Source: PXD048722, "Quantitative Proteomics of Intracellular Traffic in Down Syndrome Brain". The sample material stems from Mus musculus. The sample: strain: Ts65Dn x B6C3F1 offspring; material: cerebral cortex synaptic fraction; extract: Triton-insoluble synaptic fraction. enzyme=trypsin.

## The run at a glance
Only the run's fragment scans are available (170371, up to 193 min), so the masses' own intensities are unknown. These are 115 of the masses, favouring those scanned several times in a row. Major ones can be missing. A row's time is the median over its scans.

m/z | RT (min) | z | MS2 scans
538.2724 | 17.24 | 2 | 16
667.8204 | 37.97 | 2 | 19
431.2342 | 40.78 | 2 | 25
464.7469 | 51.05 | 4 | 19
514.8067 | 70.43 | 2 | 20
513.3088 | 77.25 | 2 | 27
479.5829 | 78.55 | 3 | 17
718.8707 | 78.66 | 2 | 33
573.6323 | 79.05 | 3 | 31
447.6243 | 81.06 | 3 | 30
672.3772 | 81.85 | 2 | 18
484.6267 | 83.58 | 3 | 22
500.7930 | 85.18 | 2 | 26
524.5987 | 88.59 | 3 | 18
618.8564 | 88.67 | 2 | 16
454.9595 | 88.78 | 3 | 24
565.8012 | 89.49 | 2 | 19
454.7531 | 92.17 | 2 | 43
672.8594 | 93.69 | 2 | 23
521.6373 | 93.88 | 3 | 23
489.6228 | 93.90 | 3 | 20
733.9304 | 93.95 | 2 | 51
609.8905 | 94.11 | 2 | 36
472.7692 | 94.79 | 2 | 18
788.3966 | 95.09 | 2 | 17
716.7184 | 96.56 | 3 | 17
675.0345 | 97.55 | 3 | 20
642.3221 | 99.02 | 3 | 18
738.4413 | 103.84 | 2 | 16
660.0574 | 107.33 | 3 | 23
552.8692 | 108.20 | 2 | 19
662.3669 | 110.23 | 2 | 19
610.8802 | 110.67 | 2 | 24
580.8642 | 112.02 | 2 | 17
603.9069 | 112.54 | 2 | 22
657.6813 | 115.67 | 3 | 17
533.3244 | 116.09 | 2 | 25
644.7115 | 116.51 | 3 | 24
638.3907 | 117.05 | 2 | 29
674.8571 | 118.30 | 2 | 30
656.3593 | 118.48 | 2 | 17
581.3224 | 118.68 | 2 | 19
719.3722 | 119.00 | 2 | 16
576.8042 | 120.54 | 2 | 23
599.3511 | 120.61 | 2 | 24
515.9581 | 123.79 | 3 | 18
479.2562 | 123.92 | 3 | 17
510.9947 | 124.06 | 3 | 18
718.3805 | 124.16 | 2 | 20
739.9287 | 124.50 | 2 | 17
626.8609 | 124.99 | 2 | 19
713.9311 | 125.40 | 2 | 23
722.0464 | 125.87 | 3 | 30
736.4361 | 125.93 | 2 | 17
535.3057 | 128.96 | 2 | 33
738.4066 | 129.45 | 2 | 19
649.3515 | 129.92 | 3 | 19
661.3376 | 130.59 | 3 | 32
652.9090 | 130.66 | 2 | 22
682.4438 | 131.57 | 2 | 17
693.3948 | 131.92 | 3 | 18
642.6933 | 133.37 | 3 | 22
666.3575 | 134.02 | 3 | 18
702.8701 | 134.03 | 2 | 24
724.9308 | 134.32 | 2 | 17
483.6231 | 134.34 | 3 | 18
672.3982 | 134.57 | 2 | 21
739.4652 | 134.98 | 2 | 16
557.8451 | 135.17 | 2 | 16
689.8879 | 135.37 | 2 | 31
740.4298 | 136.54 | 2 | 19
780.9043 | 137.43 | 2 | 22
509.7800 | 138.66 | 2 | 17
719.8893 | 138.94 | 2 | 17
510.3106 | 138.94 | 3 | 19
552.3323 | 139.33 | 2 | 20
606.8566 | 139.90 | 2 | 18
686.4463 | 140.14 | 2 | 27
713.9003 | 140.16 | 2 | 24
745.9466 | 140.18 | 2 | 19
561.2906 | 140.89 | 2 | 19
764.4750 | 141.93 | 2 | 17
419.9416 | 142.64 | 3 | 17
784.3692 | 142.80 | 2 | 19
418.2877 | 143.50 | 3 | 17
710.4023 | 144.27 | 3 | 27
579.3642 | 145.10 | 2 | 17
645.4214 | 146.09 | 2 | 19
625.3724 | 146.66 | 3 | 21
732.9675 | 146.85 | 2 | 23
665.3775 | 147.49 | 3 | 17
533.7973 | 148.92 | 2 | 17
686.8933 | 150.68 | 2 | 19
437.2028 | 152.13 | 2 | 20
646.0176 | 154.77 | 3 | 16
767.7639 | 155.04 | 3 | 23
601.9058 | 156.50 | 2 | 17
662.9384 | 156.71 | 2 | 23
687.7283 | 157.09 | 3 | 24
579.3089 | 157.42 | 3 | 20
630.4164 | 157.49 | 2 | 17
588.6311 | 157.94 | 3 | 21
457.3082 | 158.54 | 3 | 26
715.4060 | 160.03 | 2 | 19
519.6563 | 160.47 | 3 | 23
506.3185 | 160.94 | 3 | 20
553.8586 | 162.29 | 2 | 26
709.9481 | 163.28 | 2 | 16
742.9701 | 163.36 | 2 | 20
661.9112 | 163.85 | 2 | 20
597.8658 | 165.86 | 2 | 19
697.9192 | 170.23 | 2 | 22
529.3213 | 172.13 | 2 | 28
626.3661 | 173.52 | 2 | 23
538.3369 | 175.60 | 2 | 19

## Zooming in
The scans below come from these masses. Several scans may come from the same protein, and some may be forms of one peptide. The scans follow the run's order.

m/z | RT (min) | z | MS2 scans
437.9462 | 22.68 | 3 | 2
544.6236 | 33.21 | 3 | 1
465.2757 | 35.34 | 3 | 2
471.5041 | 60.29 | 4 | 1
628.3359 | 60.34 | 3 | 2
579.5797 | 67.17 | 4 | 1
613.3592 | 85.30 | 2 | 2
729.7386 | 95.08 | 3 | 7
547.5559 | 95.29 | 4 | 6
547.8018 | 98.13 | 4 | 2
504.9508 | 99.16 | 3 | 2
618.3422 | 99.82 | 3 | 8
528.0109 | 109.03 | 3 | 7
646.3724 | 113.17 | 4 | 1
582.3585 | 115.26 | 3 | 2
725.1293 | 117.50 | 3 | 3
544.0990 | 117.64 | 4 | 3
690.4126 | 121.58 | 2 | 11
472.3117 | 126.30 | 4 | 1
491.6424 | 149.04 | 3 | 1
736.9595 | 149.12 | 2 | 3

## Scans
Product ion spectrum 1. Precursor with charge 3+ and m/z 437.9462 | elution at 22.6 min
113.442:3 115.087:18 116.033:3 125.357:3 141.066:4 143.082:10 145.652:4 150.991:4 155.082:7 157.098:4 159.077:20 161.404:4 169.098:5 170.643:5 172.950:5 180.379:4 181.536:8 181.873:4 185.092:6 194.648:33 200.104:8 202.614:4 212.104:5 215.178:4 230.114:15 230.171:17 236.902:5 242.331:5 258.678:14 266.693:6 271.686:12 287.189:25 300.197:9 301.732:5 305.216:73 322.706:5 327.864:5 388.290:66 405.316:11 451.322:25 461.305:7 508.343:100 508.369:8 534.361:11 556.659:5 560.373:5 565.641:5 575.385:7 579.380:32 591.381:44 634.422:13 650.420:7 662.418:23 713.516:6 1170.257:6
Peptide: K[TMTpro]TGAAAGK[TMTpro] (probable, 90%)
Fragment annotation: GAA internal (200.104) | TGA-H2O internal (212.104) | TGA internal (230.114) | b2-H2O^2 (258.678) | b3-H2O^2 (287.189) | cleaved tag (305.216) | b4-H2O^2 (322.706) | a1 (405.316) | y1 (451.322) | y2 (508.343) | b2 (534.361) | y3 (579.380) | b3 (591.381) | a4 (634.422) | y4 (650.420) | b4 (662.418)

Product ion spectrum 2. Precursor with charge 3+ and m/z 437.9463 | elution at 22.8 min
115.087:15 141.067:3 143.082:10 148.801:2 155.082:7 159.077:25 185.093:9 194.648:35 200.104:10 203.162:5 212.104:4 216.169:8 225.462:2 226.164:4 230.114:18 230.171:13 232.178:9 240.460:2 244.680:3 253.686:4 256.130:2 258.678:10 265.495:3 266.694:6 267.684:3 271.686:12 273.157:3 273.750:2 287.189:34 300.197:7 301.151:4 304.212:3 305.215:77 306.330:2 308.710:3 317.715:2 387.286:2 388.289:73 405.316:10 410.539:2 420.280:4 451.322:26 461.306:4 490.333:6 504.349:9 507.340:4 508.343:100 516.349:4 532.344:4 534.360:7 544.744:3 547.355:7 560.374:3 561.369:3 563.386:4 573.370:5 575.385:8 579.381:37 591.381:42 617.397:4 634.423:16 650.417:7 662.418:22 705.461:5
Same precursor as scan 1 and at about the same time. The peaks in common include that scan's b2, b3, b4, y1, y2, y3 and y4.
Peptide: K[TMTpro]TGAAAGK[TMTpro] (favoured, 80%); alternatively [TMTpro]-KTGAAAGK[TMTpro] (outside chance, 5%)
These differ only in where the modification sits.
Fragment annotation for the first candidate: AA-CO internal (115.087) | TG-H2O internal (141.067) | AA internal (143.082) | TG internal (159.077) | GAA internal (200.104) | TGA-H2O internal (212.104) | y1^2 (226.164) | TGA internal (230.114) | b2-H2O^2 (258.678) | b2^2 (267.684) | b3-H2O^2 (287.189) | TGAA internal (301.151) | cleaved tag (305.215) | a1 (405.316) | y1 (451.322) | y2-H2O (490.333) | y2 (508.343) | b2-H2O (516.349) | b2 (534.360) | y3-H2O (561.369) | a3 (563.386) | b3-H2O (573.370) | y3 (579.381) | b3 (591.381) | a4 (634.423) | y4 (650.417) | b4 (662.418)

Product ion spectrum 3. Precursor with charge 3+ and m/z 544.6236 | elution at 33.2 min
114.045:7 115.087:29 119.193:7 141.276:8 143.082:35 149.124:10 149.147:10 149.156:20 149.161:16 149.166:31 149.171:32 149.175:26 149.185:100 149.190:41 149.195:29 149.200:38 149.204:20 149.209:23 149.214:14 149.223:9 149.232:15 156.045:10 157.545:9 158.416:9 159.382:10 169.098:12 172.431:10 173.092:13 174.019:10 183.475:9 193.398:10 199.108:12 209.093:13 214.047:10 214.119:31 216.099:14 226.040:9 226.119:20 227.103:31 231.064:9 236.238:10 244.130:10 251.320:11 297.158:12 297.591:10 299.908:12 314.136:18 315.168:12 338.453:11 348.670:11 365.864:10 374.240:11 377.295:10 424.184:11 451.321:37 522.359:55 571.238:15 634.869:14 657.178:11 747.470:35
Peptide: AAATPESQEPQAK[TMTpro] (secure, 99%)
Fragment annotation: a2 (115.087) | b2 (143.082) | b3 (214.119) | AAT-H2O internal (226.119) | AAT internal (244.130) | b4-H2O (297.158) | PES internal (314.136) | b4 (315.168) | y4^2 (374.240) | y1 (451.321) | y2 (522.359) | PESQE internal (571.238) | y4 (747.470)

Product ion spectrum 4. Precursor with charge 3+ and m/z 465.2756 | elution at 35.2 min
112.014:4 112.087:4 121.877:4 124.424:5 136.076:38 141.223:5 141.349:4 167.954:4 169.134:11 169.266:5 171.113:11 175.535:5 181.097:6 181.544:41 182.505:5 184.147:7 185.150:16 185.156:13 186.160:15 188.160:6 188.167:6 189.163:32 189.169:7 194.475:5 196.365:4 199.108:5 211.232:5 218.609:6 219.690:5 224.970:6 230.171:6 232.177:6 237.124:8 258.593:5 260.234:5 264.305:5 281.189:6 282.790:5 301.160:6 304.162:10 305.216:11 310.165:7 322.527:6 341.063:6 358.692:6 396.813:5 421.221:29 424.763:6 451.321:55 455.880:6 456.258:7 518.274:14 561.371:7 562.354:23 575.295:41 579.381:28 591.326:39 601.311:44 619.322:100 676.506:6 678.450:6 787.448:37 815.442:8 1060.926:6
Peptide: YTRPTPVQK[TMTpro] (secure, 99%)
Fragment annotation: immonium R-NH3 (112.087) | immonium Y (136.076) | PT-CO internal (171.113) | PT-H2O internal (181.097) | PT internal (199.108) | a2 (237.124) | b5-H2O^2 (301.160) | cleaved tag (305.216) | b5^2 (310.165) | b6^2 (358.692) | b3 (421.221) | y1 (451.321) | TRPT internal (456.258) | b4 (518.274) | y2-H2O (561.371) | y2-NH3 (562.354) | y2 (579.381) | a5 (591.326) | b5-H2O (601.311) | b5 (619.322) | y3 (678.450) | a7 (787.448) | b7 (815.442)

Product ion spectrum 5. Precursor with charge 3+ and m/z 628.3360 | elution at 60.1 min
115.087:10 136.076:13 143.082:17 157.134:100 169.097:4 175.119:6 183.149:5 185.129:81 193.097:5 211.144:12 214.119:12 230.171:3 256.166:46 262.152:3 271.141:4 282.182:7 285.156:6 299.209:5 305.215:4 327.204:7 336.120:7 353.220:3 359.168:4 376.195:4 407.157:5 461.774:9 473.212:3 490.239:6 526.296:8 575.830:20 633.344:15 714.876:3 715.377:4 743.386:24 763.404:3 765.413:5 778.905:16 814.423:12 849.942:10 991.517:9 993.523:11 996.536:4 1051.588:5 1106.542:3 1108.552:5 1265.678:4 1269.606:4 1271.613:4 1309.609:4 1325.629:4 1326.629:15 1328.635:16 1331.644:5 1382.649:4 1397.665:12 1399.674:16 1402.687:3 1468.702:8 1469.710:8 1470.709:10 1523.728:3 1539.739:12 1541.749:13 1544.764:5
Peptide: ALAAAGYDVEK[TMTpro]NNSR (secure, 99%)
Fragment annotation: AA-CO internal (115.087) | immonium Y (136.076) | AA internal (143.082) | a2 (157.134) | y1 (175.119) | b2 (185.129) | AAA internal (214.119) | b3 (256.166) | y2 (262.152) | AAAG internal (271.141) | a4 (299.209) | cleaved tag (305.215) | b4 (327.204) | GYD internal (336.120) | y3-NH3 (359.168) | y3 (376.195) | AGYD internal (407.157) | y5^2 (461.774) | y4-NH3 (473.212) | y4 (490.239) | y6^2 (526.296) | y7^2 (575.830) | y8^2 (633.344) | y9^2 (714.876) | y9^2+i (715.377) | y10^2 (743.386) | y11^2 (778.905) | y12^2 (814.423) | y13^2 (849.942) | y6 (1051.588) | y8 (1265.678)

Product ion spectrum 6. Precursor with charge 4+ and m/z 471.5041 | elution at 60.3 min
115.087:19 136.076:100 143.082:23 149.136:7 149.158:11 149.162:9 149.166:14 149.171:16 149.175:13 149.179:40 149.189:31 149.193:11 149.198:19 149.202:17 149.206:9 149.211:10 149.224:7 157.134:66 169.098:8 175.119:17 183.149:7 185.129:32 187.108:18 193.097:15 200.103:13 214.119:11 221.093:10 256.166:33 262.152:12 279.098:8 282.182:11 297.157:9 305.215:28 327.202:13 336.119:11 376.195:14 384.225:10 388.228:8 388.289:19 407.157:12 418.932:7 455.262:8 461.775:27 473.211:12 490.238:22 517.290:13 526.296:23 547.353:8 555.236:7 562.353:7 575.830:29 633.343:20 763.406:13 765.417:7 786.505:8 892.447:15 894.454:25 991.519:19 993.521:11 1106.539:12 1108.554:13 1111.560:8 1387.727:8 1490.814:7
The same neutral mass as scan 5, in a different charge state and at about the same time. The peaks in common include that scan's y1, y2, y3, y4, y5^2, y6^2, y7^2 and y8^2.
Peptide: ALAAAGYDVEK[TMTpro]NNSR (secure, 99%)
Fragment annotation: AA-CO internal (115.087) | immonium Y (136.076) | AA internal (143.082) | a2 (157.134) | y1 (175.119) | b2 (185.129) | GY-CO internal (193.097) | AAG internal (200.103) | AAA internal (214.119) | GY internal (221.093) | b3 (256.166) | y2 (262.152) | YD internal (279.098) | cleaved tag (305.215) | b4 (327.202) | GYD internal (336.119) | y3 (376.195) | y7^3 (384.225) | AGYD internal (407.157) | b6 (455.262) | y5^2 (461.775) | y4-NH3 (473.211) | y4 (490.238) | y6-H2O^2 (517.290) | y6^2 (526.296) | K[TMTpro]N internal (547.353) | EK[TMTpro] internal (562.353) | y7^2 (575.830) | y8^2 (633.343)

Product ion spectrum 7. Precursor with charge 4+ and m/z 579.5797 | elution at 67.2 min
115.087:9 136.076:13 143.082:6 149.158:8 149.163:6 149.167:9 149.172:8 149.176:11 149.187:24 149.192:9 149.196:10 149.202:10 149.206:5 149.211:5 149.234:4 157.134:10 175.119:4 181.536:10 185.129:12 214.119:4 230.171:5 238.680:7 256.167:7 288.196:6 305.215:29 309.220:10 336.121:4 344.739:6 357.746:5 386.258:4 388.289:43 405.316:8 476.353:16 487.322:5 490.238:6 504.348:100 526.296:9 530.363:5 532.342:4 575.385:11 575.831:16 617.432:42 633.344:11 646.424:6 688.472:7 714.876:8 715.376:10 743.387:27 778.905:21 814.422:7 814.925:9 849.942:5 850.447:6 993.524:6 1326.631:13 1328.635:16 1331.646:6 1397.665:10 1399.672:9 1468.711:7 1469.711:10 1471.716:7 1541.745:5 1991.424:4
Against scan 6, the neutral mass is about 432.30 Da heavier. The peaks in common include scan 6's y1, y4, y6^2, y7^2 and y8^2. Moved by the same mass: scan 6's b2 to 617.432 (b3 here), b3 to 688.472 (b4 here).
Peptide: K[TMTpro]ALAAAGYDVEK[TMTpro]NNSR (secure, 99%)
Fragment annotation: AA-CO internal (115.087) | immonium Y (136.076) | AA internal (143.082) | AL-CO internal (157.134) | y1 (175.119) | AL internal (185.129) | AAA internal (214.119) | ALA internal (256.167) | cleaved tag (305.215) | b3^2 (309.220) | GYD internal (336.121) | b4^2 (344.739) | a1 (405.316) | a2 (476.353) | b2-NH3 (487.322) | y4 (490.238) | b2 (504.348) | y6^2 (526.296) | y7^2 (575.831) | b3 (617.432) | y8^2 (633.344) | b4 (688.472) | y9^2 (714.876) | y9^2+i (715.376) | y10^2 (743.387) | y11^2 (778.905) | y12^2 (814.422) | y12^2+i (814.925) | y13^2 (849.942) | y13^2+i (850.447)

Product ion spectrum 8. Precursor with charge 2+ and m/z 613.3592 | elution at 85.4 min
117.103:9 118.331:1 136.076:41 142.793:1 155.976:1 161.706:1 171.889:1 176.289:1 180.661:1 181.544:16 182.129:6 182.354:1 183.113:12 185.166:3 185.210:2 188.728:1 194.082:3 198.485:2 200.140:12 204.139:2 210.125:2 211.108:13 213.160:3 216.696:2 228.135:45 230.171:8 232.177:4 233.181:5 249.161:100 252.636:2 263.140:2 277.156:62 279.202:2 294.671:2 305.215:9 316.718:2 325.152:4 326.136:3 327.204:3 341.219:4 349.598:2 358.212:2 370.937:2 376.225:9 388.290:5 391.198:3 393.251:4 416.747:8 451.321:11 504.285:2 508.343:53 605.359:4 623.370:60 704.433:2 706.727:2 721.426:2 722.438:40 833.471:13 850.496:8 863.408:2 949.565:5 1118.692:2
Peptide: YIVQVDGK[TMTpro] (secure, 99%)
Fragment annotation: immonium Y (136.076) | IV-CO internal (185.166) | VQ-CO internal (200.140) | IV internal (213.160) | VQ internal (228.135) | a2 (249.161) | b2 (277.156) | cleaved tag (305.215) | VQV internal (327.204) | IVQ internal (341.219) | b3-H2O (358.212) | b3 (376.225) | y5-H2O^2 (416.747) | y1 (451.321) | b4 (504.285) | y2 (508.343) | y3-H2O (605.359) | y3 (623.370) | y4-H2O (704.433) | y4 (722.438) | y5-NH3 (833.471) | y5 (850.496) | y6 (949.565)

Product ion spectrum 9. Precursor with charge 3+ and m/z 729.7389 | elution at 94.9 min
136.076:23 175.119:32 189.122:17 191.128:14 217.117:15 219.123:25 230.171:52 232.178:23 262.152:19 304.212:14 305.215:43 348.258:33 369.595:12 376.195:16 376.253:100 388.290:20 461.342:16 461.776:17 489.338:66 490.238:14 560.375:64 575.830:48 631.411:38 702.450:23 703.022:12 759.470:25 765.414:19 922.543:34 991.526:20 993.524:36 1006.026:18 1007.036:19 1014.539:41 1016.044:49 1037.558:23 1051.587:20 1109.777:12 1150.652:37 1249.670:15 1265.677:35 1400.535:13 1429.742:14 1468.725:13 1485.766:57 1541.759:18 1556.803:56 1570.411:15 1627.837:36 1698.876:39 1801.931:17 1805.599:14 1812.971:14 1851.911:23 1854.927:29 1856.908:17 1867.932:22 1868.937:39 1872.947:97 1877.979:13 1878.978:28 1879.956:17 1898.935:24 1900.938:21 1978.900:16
Compared with scan 6, this peptide measures about 304.21 Da heavier. Recurring here: that scan's y1, y2, y3, y4, y5^2 and y7^2. Shifted by that mass: scan 6's b2 to 489.338, b3 to 560.375, b4 to 631.411, b6 to 759.470.
Peptide: [TMTpro]-ALAAAGYDVEK[TMTpro]NNSR (secure, 99%)
Fragment annotation: immonium Y (136.076) | y1 (175.119) | y2 (262.152) | cleaved tag (305.215) | a1 (348.258) | y3 (376.195) | b1 (376.253) | a2 (461.342) | y5^2 (461.776) | b2 (489.338) | y4 (490.238) | b3 (560.375) | y7^2 (575.830) | b4 (631.411) | b5 (702.450) | b6 (759.470) | b7 (922.543) | b8 (1037.558) | y6 (1051.587) | y7 (1150.652) | b10 (1265.677) | y10 (1485.766) | y11 (1556.803) | y12 (1627.837) | y13 (1698.876)

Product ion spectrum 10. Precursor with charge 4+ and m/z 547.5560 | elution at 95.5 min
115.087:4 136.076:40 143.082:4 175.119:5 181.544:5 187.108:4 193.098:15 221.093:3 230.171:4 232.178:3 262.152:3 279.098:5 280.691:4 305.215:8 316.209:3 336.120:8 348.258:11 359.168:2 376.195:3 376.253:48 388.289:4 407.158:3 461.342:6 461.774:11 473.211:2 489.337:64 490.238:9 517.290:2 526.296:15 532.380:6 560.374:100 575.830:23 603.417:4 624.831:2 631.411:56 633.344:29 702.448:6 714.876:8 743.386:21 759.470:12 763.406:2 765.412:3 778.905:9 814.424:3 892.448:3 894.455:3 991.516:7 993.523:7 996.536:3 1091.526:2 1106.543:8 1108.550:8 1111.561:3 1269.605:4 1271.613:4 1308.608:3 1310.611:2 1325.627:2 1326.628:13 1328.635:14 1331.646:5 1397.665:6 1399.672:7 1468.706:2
Same neutral mass as scan 9, at another charge. Shared peaks include scan 9's b5, b6, y1, y2, y3, y4, y5^2 and y7^2.
Peptide: [TMTpro]-ALAAAGYDVEK[TMTpro]NNSR (secure, 99%)
Fragment annotation: AA-CO internal (115.087) | immonium Y (136.076) | AA internal (143.082) | y1 (175.119) | GY-CO internal (193.098) | GY internal (221.093) | y2 (262.152) | YD internal (279.098) | cleaved tag (305.215) | GYD internal (336.120) | a1 (348.258) | y3-NH3 (359.168) | y3 (376.195) | b1 (376.253) | AGYD internal (407.158) | a2 (461.342) | y5^2 (461.774) | y4-NH3 (473.211) | b2 (489.337) | y4 (490.238) | y6-H2O^2 (517.290) | y6^2 (526.296) | a3 (532.380) | b3 (560.374) | y7^2 (575.830) | a4 (603.417) | y8-NH3^2 (624.831) | b4 (631.411) | y8^2 (633.344) | b5 (702.448) | y9^2 (714.876) | y10^2 (743.386) | b6 (759.470) | y11^2 (778.905) | y12^2 (814.424)

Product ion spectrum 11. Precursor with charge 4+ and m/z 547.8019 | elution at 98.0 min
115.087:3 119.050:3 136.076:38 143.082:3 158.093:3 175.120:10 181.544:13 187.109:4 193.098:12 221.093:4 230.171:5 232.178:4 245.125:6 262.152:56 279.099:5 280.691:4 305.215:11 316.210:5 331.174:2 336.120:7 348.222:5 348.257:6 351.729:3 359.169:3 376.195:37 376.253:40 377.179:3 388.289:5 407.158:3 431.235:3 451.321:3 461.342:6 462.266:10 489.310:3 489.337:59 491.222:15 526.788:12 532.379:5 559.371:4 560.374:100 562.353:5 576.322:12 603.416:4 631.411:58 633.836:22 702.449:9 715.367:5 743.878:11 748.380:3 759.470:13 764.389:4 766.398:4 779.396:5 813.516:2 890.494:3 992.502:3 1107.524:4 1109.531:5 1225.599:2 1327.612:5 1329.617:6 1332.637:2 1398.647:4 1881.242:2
Against scan 10, the neutral mass is about 0.98 Da heavier. Recurring here: scan 10's b1, b2, b3, b4, b5, b6, y1 and y2. Shifted by that mass, divided by the ion's charge: that scan's y3 to 377.179, y4 to 491.222, y5^2 to 462.266, y6^2 to 526.788, y7^2 to 576.322.
Peptide: [TMTpro]-ALAAAGYDVEK[TMTpro]NN[Deamidated]SR (favoured, 70%); alternatively [TMTpro]-ALAAAGYDVEK[TMTpro]N[Deamidated]NSR (outside chance, 25%)
These differ only in where the modification sits.
Fragment annotation for the first candidate: AA-CO internal (115.087) | immonium Y (136.076) | AA internal (143.082) | y1-NH3 (158.093) | y1 (175.120) | GY-CO internal (193.098) | GY internal (221.093) | y2-NH3 (245.125) | y2 (262.152) | YD internal (279.099) | cleaved tag (305.215) | GYD internal (336.120) | a1 (348.257) | y3-H2O (359.169) | b1 (376.253) | y3 (377.179) | AGYD internal (407.158) | a2 (461.342) | y5^2 (462.266) | b2 (489.337) | y4 (491.222) | y6^2 (526.788) | a3 (532.379) | b3 (560.374) | EK[TMTpro] internal (562.353) | y7^2 (576.322) | a4 (603.416) | b4 (631.411) | y8^2 (633.836) | b5 (702.449) | y9^2 (715.367) | y10^2 (743.878) | b6 (759.470) | y11^2 (779.396)

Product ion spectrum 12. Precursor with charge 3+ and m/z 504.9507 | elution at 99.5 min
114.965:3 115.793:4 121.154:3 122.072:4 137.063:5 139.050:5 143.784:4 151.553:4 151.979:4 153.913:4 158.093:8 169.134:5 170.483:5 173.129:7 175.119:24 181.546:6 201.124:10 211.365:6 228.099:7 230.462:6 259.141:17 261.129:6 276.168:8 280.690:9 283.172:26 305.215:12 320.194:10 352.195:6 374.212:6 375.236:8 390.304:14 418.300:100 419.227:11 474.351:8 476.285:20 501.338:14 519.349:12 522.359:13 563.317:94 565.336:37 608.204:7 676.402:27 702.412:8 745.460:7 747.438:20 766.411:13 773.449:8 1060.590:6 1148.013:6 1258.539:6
Peptide: [TMTpro]-LM[Oxidation]SNALSTVTR (secure, 99%)
Fragment annotation: y1-NH3 (158.093) | LS-CO internal (173.129) | y1 (175.119) | LS internal (201.124) | y2-NH3 (259.141) | y2 (276.168) | cleaved tag (305.215) | y3 (375.236) | a1 (390.304) | b1 (418.300) | y4 (476.285) | b2-CH4SO (501.338) | y5 (563.317) | b2 (565.336) | y6 (676.402) | b4-CH4SO (702.412) | y7 (747.438) | b4 (766.411) | b5-CH4SO (773.449)

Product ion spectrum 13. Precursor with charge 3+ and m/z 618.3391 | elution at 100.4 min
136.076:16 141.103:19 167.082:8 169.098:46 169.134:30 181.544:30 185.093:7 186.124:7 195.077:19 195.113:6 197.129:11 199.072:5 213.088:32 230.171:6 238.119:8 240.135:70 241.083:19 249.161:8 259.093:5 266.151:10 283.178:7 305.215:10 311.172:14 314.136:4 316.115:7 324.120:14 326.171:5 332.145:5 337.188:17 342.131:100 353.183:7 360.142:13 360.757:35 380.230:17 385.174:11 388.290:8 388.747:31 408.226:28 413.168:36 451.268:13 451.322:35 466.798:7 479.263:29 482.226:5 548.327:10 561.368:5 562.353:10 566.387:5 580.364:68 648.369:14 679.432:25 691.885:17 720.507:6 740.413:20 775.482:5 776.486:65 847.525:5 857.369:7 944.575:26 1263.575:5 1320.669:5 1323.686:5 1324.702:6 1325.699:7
Peptide: [Acetyl]-SETAPAAPAAPAPVEK[TMTpro] (probable, 95%)
Fragment annotation: AP-CO internal (141.103) | AP internal (169.098) | PV-CO internal (169.134) | PV internal (197.129) | APA internal (240.135) | b2-H2O (241.083) | b2 (259.093) | PAP internal (266.151) | cleaved tag (305.215) | APAA internal (311.172) | PVE internal (326.171) | a3 (332.145) | PAAP internal (337.188) | b3-H2O (342.131) | b3 (360.142) | y4-NH3^2 (380.230) | y4^2 (388.747) | PAAPA internal (408.226) | b4-H2O (413.168) | y1 (451.322) | PAAPAA internal (479.263) | y2-H2O (562.353) | y2 (580.364) | y3 (679.432) | y4 (776.486) | y5 (847.525) | y6 (944.575)

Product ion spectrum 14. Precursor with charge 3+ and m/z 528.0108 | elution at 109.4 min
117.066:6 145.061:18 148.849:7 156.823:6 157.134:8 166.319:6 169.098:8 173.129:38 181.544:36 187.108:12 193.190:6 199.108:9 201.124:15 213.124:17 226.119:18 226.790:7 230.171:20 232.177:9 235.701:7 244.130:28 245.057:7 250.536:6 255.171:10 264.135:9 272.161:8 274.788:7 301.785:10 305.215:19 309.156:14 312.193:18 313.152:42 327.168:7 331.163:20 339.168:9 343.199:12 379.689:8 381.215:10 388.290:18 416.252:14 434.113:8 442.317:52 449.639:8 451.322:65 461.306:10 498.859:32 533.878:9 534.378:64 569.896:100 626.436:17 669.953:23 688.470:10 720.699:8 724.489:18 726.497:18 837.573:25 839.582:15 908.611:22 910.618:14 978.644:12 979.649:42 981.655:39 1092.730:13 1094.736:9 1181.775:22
Peptide: SGVSLAALK[TMTpro]K[TMTpro] (secure, 99%)
Fragment annotation: a2 (117.066) | b2 (145.061) | VS-H2O internal (169.098) | SL-CO internal (173.129) | VS internal (187.108) | SL internal (201.124) | b3-H2O (226.119) | b3 (244.130) | SLA internal (272.161) | cleaved tag (305.215) | b4-H2O (313.152) | b4 (331.163) | SLAA internal (343.199) | y2^2 (442.317) | y1 (451.322) | y3^2 (498.859) | y4^2 (534.378) | y5^2 (569.896) | y6^2 (626.436) | y7^2 (669.953) | AALK[TMTpro] internal (688.470)

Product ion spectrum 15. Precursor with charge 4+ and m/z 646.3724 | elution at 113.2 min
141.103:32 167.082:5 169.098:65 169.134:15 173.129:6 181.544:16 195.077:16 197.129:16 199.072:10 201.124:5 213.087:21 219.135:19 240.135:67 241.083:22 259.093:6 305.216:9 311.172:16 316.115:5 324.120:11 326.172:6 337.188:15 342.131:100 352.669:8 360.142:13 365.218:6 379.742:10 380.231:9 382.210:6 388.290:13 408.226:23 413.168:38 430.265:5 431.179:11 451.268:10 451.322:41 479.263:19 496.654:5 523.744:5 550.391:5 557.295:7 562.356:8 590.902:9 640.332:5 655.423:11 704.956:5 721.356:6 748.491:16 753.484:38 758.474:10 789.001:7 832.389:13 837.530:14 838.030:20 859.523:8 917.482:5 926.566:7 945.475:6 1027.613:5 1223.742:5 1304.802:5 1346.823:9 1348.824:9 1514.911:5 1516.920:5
Compared with scan 13, the neutral mass is about 729.47 Da heavier. Recurring here: that scan's b2, b3 and y1. Shifted by that mass, divided by the ion's charge: scan 13's y4^2 to 753.484 (y8^2 here).
Peptide: [Acetyl]-SETAPAAPAAPAPVEK[TMTpro]TPVK[TMTpro] (secure, 99%)
Fragment annotation: APA internal (240.135) | b2-H2O (241.083) | b2 (259.093) | cleaved tag (305.216) | APAA internal (311.172) | PVE internal (326.172) | PAAP internal (337.188) | b3-H2O (342.131) | b3 (360.142) | PAPV internal (365.218) | PAAPA internal (408.226) | b4-H2O (413.168) | b4 (431.179) | y1 (451.322) | PAAPAA internal (479.263) | y2 (550.391) | y5^2 (590.902) | y6^2 (655.423) | y7^2 (704.956) | y4 (748.491) | y8^2 (753.484) | PVEK[TMTpro] internal (758.474) | y9^2 (789.001) | y10^2 (837.530) | y10^2+i (838.030) | PVEK[TMTpro]T internal (859.523) | PAPVEK[TMTpro] internal (926.566)

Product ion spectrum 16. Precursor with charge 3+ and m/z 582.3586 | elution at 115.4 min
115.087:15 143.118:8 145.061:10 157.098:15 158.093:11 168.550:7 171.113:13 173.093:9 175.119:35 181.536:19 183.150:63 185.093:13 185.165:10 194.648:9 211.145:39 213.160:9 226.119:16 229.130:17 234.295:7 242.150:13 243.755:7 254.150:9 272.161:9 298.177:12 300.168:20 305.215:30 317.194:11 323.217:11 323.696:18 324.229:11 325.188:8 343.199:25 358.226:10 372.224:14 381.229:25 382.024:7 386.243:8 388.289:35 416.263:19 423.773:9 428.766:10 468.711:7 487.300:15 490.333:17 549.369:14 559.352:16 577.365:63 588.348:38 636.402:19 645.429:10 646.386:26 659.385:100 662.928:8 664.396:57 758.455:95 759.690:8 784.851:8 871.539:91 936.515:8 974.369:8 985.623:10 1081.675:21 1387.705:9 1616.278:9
Peptide: SGK[TMTpro]SPILVATAVAAR (secure, 99%)
Fragment annotation: VA-CO internal (143.118) | b2 (145.061) | SP-CO internal (157.098) | y1-NH3 (158.093) | VA internal (171.113) | AT internal (173.093) | y1 (175.119) | PI-CO internal (183.150) | SP internal (185.093) | LV-CO internal (185.165) | PI internal (211.145) | LV internal (213.160) | y2-NH3 (229.130) | AVA internal (242.150) | VAT-H2O internal (254.150) | VAT internal (272.161) | SPI internal (298.177) | y3-NH3 (300.168) | cleaved tag (305.215) | y3 (317.194) | b4-H2O^2 (323.696) | PIL internal (324.229) | VATA internal (343.199) | b5-H2O^2 (372.224) | b5^2 (381.229) | y4 (416.263) | b6-H2O^2 (428.766) | y5 (487.300) | GK[TMTpro] internal (490.333) | a3 (549.369) | b3-H2O (559.352) | b3 (577.365) | y6 (588.348) | a4 (636.402) | b4-H2O (646.386) | y7 (659.385) | b4 (664.396) | y8 (758.455) | y9 (871.539) | y11 (1081.675)

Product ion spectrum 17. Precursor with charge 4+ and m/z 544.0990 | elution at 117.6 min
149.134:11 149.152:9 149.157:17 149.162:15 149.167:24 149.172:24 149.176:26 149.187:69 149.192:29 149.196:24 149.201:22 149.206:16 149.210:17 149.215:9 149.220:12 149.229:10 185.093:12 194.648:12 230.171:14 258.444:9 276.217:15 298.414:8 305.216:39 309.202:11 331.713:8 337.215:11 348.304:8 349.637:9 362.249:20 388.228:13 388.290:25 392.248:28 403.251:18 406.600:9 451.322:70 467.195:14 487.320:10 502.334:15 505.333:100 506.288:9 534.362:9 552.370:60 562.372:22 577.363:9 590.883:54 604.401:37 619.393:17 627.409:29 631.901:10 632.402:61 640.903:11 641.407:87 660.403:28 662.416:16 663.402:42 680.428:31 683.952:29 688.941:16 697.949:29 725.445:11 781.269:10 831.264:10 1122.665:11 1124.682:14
Peptide: [TMTpro]-SLVSK[TMTpro]GTLVQTK[TMTpro] (secure, 99%)
Fragment annotation: cleaved tag (305.216) | y3-H2O^2 (331.713) | b1 (392.248) | y1 (451.322) | b2-H2O (487.320) | b2 (505.333) | y2-H2O (534.362) | y2 (552.370) | b5^2 (562.372) | SK[TMTpro]G internal (577.363) | b6^2 (590.883) | b3 (604.401) | b7-H2O^2 (632.402) | b7^2 (641.407) | y3-H2O (662.416) | y3-NH3 (663.402) | y3 (680.428) | b8-H2O^2 (688.941) | b8^2 (697.949)

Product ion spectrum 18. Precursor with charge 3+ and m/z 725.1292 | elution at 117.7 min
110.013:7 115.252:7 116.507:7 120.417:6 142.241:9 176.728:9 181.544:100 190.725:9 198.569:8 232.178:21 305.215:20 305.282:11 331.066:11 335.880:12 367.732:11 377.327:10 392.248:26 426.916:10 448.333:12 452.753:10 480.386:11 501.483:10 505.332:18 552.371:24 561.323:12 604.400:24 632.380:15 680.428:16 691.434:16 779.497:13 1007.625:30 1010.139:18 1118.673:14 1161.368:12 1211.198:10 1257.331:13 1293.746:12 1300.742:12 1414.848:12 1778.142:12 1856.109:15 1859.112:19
Same neutral mass as scan 17, in a different charge state and at about the same time. Recurring here: that scan's b1, b2, b3, y2 and y3.
Peptide: [TMTpro]-SLVSK[TMTpro]GTLVQTK[TMTpro] (secure, 99%)
Fragment annotation: cleaved tag (305.215) | b1 (392.248) | b2 (505.332) | y2 (552.371) | b3 (604.400) | y3 (680.428) | b4 (691.434) | y4 (779.497)

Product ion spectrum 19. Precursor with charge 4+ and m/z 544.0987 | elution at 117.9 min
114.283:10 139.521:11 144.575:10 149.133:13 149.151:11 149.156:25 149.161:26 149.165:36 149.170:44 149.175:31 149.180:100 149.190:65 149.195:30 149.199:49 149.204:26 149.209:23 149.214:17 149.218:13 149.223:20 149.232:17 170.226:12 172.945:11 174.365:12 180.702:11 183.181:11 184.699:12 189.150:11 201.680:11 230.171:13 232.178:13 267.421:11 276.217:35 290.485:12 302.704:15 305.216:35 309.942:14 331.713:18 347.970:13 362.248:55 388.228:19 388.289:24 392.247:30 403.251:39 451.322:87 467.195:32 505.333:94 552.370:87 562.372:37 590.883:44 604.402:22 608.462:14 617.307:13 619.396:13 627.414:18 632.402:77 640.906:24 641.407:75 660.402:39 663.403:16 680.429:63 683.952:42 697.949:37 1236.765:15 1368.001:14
The same neutral mass as scan 18, in a different charge state and at about the same time. The peaks in common include scan 18's b1, b2, b3, y2 and y3.
Peptide: [TMTpro]-SLVSK[TMTpro]GTLVQTK[TMTpro] (secure, 99%)
Fragment annotation: cleaved tag (305.216) | y3-H2O^2 (331.713) | b1 (392.247) | y1 (451.322) | b2 (505.333) | y2 (552.370) | b5^2 (562.372) | b6^2 (590.883) | b3 (604.402) | b7-H2O^2 (632.402) | b7^2 (641.407) | y3-NH3 (663.403) | y3 (680.429) | b8^2 (697.949)

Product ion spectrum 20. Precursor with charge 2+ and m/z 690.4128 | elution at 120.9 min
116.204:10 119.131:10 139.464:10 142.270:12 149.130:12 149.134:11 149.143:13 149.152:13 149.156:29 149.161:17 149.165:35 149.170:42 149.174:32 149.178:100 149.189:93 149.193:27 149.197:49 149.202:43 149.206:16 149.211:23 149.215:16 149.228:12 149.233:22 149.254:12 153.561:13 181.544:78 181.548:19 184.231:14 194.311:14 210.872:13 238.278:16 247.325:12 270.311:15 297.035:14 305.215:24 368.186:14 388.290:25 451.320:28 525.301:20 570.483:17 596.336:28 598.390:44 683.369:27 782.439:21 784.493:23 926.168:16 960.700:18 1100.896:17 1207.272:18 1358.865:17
Peptide: [TMTpro]-GYASVFK[TMTpro] (secure, 99%)
Fragment annotation: cleaved tag (305.215) | y1 (451.320) | b2 (525.301) | b3 (596.336) | y2 (598.390) | b4 (683.369) | b5 (782.439) | y4 (784.493)

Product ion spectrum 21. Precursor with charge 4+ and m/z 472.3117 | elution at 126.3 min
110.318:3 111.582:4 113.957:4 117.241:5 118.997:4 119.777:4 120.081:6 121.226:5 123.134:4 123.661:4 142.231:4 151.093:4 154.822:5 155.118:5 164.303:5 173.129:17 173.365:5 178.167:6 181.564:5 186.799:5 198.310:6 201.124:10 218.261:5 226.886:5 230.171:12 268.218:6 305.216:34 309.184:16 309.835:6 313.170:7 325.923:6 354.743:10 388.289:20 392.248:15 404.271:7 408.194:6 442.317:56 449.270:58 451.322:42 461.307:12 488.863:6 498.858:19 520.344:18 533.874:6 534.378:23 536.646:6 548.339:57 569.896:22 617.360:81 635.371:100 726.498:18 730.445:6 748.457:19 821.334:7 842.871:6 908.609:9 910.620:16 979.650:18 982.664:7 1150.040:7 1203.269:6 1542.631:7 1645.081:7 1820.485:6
Against scan 14, this peptide measures about 304.21 Da heavier. The peaks in common include that scan's y1, y2^2, y3^2, y4^2 and y5^2. Moved by the same mass: that scan's b2 to 449.270, b3 to 548.339, b4 to 635.371.
Peptide: [TMTpro]-SGVSLAALK[TMTpro]K[TMTpro] (secure, 99%)
Fragment annotation: SL-CO internal (173.129) | SL internal (201.124) | cleaved tag (305.216) | b1 (392.248) | y2^2 (442.317) | b2 (449.270) | y1 (451.322) | y3^2 (498.858) | a3 (520.344) | y4^2 (534.378) | b3 (548.339) | y5^2 (569.896) | b4-H2O (617.360) | b4 (635.371) | b5-H2O (730.445) | b5 (748.457)

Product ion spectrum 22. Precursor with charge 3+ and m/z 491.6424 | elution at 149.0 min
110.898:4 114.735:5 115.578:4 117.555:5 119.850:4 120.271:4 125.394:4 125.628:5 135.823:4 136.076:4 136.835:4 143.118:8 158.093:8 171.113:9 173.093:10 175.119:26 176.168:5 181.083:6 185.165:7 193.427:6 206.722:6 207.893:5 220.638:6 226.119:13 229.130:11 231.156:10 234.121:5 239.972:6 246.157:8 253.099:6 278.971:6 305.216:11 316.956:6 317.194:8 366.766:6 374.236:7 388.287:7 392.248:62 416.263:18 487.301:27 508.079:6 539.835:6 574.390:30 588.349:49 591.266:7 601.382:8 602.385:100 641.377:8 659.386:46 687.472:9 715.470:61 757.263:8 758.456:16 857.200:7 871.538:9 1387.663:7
Against scan 16, this peptide measures about 272.15 Da lighter. The peaks in common include that scan's y1, y3, y4, y5, y6, y7, y8 and y9. Moved by the same mass: that scan's b4 to 392.248 (b1 here).
Peptide: [TMTpro]-SPILVATAVAAR (secure, 99%)
Fragment annotation: VA-CO internal (143.118) | y1-NH3 (158.093) | VA internal (171.113) | AT internal (173.093) | y1 (175.119) | y2-NH3 (229.130) | y2 (246.157) | cleaved tag (305.216) | y3 (317.194) | b1 (392.248) | y4 (416.263) | y5 (487.301) | a3 (574.390) | y6 (588.349) | b3 (602.385) | y7-H2O (641.377) | y7 (659.386) | a4 (687.472) | b4 (715.470) | y8 (758.456) | y9 (871.538)

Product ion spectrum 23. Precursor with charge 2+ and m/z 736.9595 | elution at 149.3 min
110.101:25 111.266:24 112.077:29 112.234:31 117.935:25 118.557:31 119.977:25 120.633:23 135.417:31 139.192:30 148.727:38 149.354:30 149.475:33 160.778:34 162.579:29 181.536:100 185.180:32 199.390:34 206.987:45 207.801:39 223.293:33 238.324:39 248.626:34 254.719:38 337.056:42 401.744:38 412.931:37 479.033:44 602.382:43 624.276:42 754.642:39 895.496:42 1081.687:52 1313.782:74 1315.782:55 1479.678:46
Peptide: [TMTpro]-SPILVATAVAAR (uncertain, 60%)
Fragment annotation: b3 (602.382) | y11 (1081.687)

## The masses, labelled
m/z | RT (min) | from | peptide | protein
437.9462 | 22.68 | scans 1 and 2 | K[TMTpro]TGAAAGK[TMTpro] | H1-3
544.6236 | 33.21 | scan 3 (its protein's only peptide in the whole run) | AAATPESQEPQAK[TMTpro] | Marcksl1 (rests on one peptide)
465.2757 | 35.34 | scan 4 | YTRPTPVQK[TMTpro] | Ddx3x (or a close relative)
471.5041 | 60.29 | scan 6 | ALAAAGYDVEK[TMTpro]NNSR | H1-3 (or a close relative)
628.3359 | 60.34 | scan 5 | ALAAAGYDVEK[TMTpro]NNSR | H1-3 (or a close relative)
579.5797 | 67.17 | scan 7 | K[TMTpro]ALAAAGYDVEK[TMTpro]NNSR | H1-3 (or a close relative)
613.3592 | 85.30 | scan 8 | YIVQVDGK[TMTpro] | Mtch1
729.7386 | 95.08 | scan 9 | [TMTpro]-ALAAAGYDVEK[TMTpro]NNSR | H1-3 (or a close relative)
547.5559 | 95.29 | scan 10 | [TMTpro]-ALAAAGYDVEK[TMTpro]NNSR | H1-3 (or a close relative)
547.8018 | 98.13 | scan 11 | [TMTpro]-ALAAAGYDVEK[TMTpro]NN[Deamidated]SR (site uncertain) | H1-3 (or a close relative)
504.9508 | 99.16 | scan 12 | [TMTpro]-LM[Oxidation]SNALSTVTR | Mtch1
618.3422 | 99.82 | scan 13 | [Acetyl]-SETAPAAPAAPAPVEK[TMTpro] | H1-3
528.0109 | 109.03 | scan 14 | SGVSLAALK[TMTpro]K[TMTpro] | H1-3 (or a close relative)
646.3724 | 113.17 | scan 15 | [Acetyl]-SETAPAAPAAPAPVEK[TMTpro]TPVK[TMTpro] | H1-3
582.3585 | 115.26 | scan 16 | SGK[TMTpro]SPILVATAVAAR | Ddx3x (or a close relative)
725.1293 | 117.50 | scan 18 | [TMTpro]-SLVSK[TMTpro]GTLVQTK[TMTpro] | H1-3 (or a close relative)
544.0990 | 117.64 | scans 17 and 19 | [TMTpro]-SLVSK[TMTpro]GTLVQTK[TMTpro] | H1-3 (or a close relative)
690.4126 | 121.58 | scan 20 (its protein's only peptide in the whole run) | [TMTpro]-GYASVFK[TMTpro] | Nabp2 (rests on one peptide)
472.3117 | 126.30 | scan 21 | [TMTpro]-SGVSLAALK[TMTpro]K[TMTpro] | H1-3 (or a close relative)
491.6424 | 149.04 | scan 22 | [TMTpro]-SPILVATAVAAR | Ddx3x (or a close relative)
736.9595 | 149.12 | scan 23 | [TMTpro]-SPILVATAVAAR (uncertain) | Ddx3x (or a close relative), if the peptide is right

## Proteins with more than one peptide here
- Scans 1, 2, 5, 6, 7, 9, 10, 11, 13, 14, 15, 17, 18, 19 and 21: 7 peptides of Histone H1.3 (H1-3, P43277). These scans cover residues 2-21, 26-33, 56-80 and 87-98 of its 221 residues. 4 of the peptides could also come from a close relative.
- Scans 4, 16 and 22: 3 peptides of ATP-dependent RNA helicase DDX3X (Ddx3x, Q62167). These scans cover residues 200-208 and 489-503 of its 662 residues. Each could also come from a close relative. Scan 23 may belong here too.
- Scans 8 and 12: 2 peptides of Mitochondrial carrier homolog 1 (Mtch1, Q791T5). These scans cover residues 138-145 and 156-166 of its 389 residues.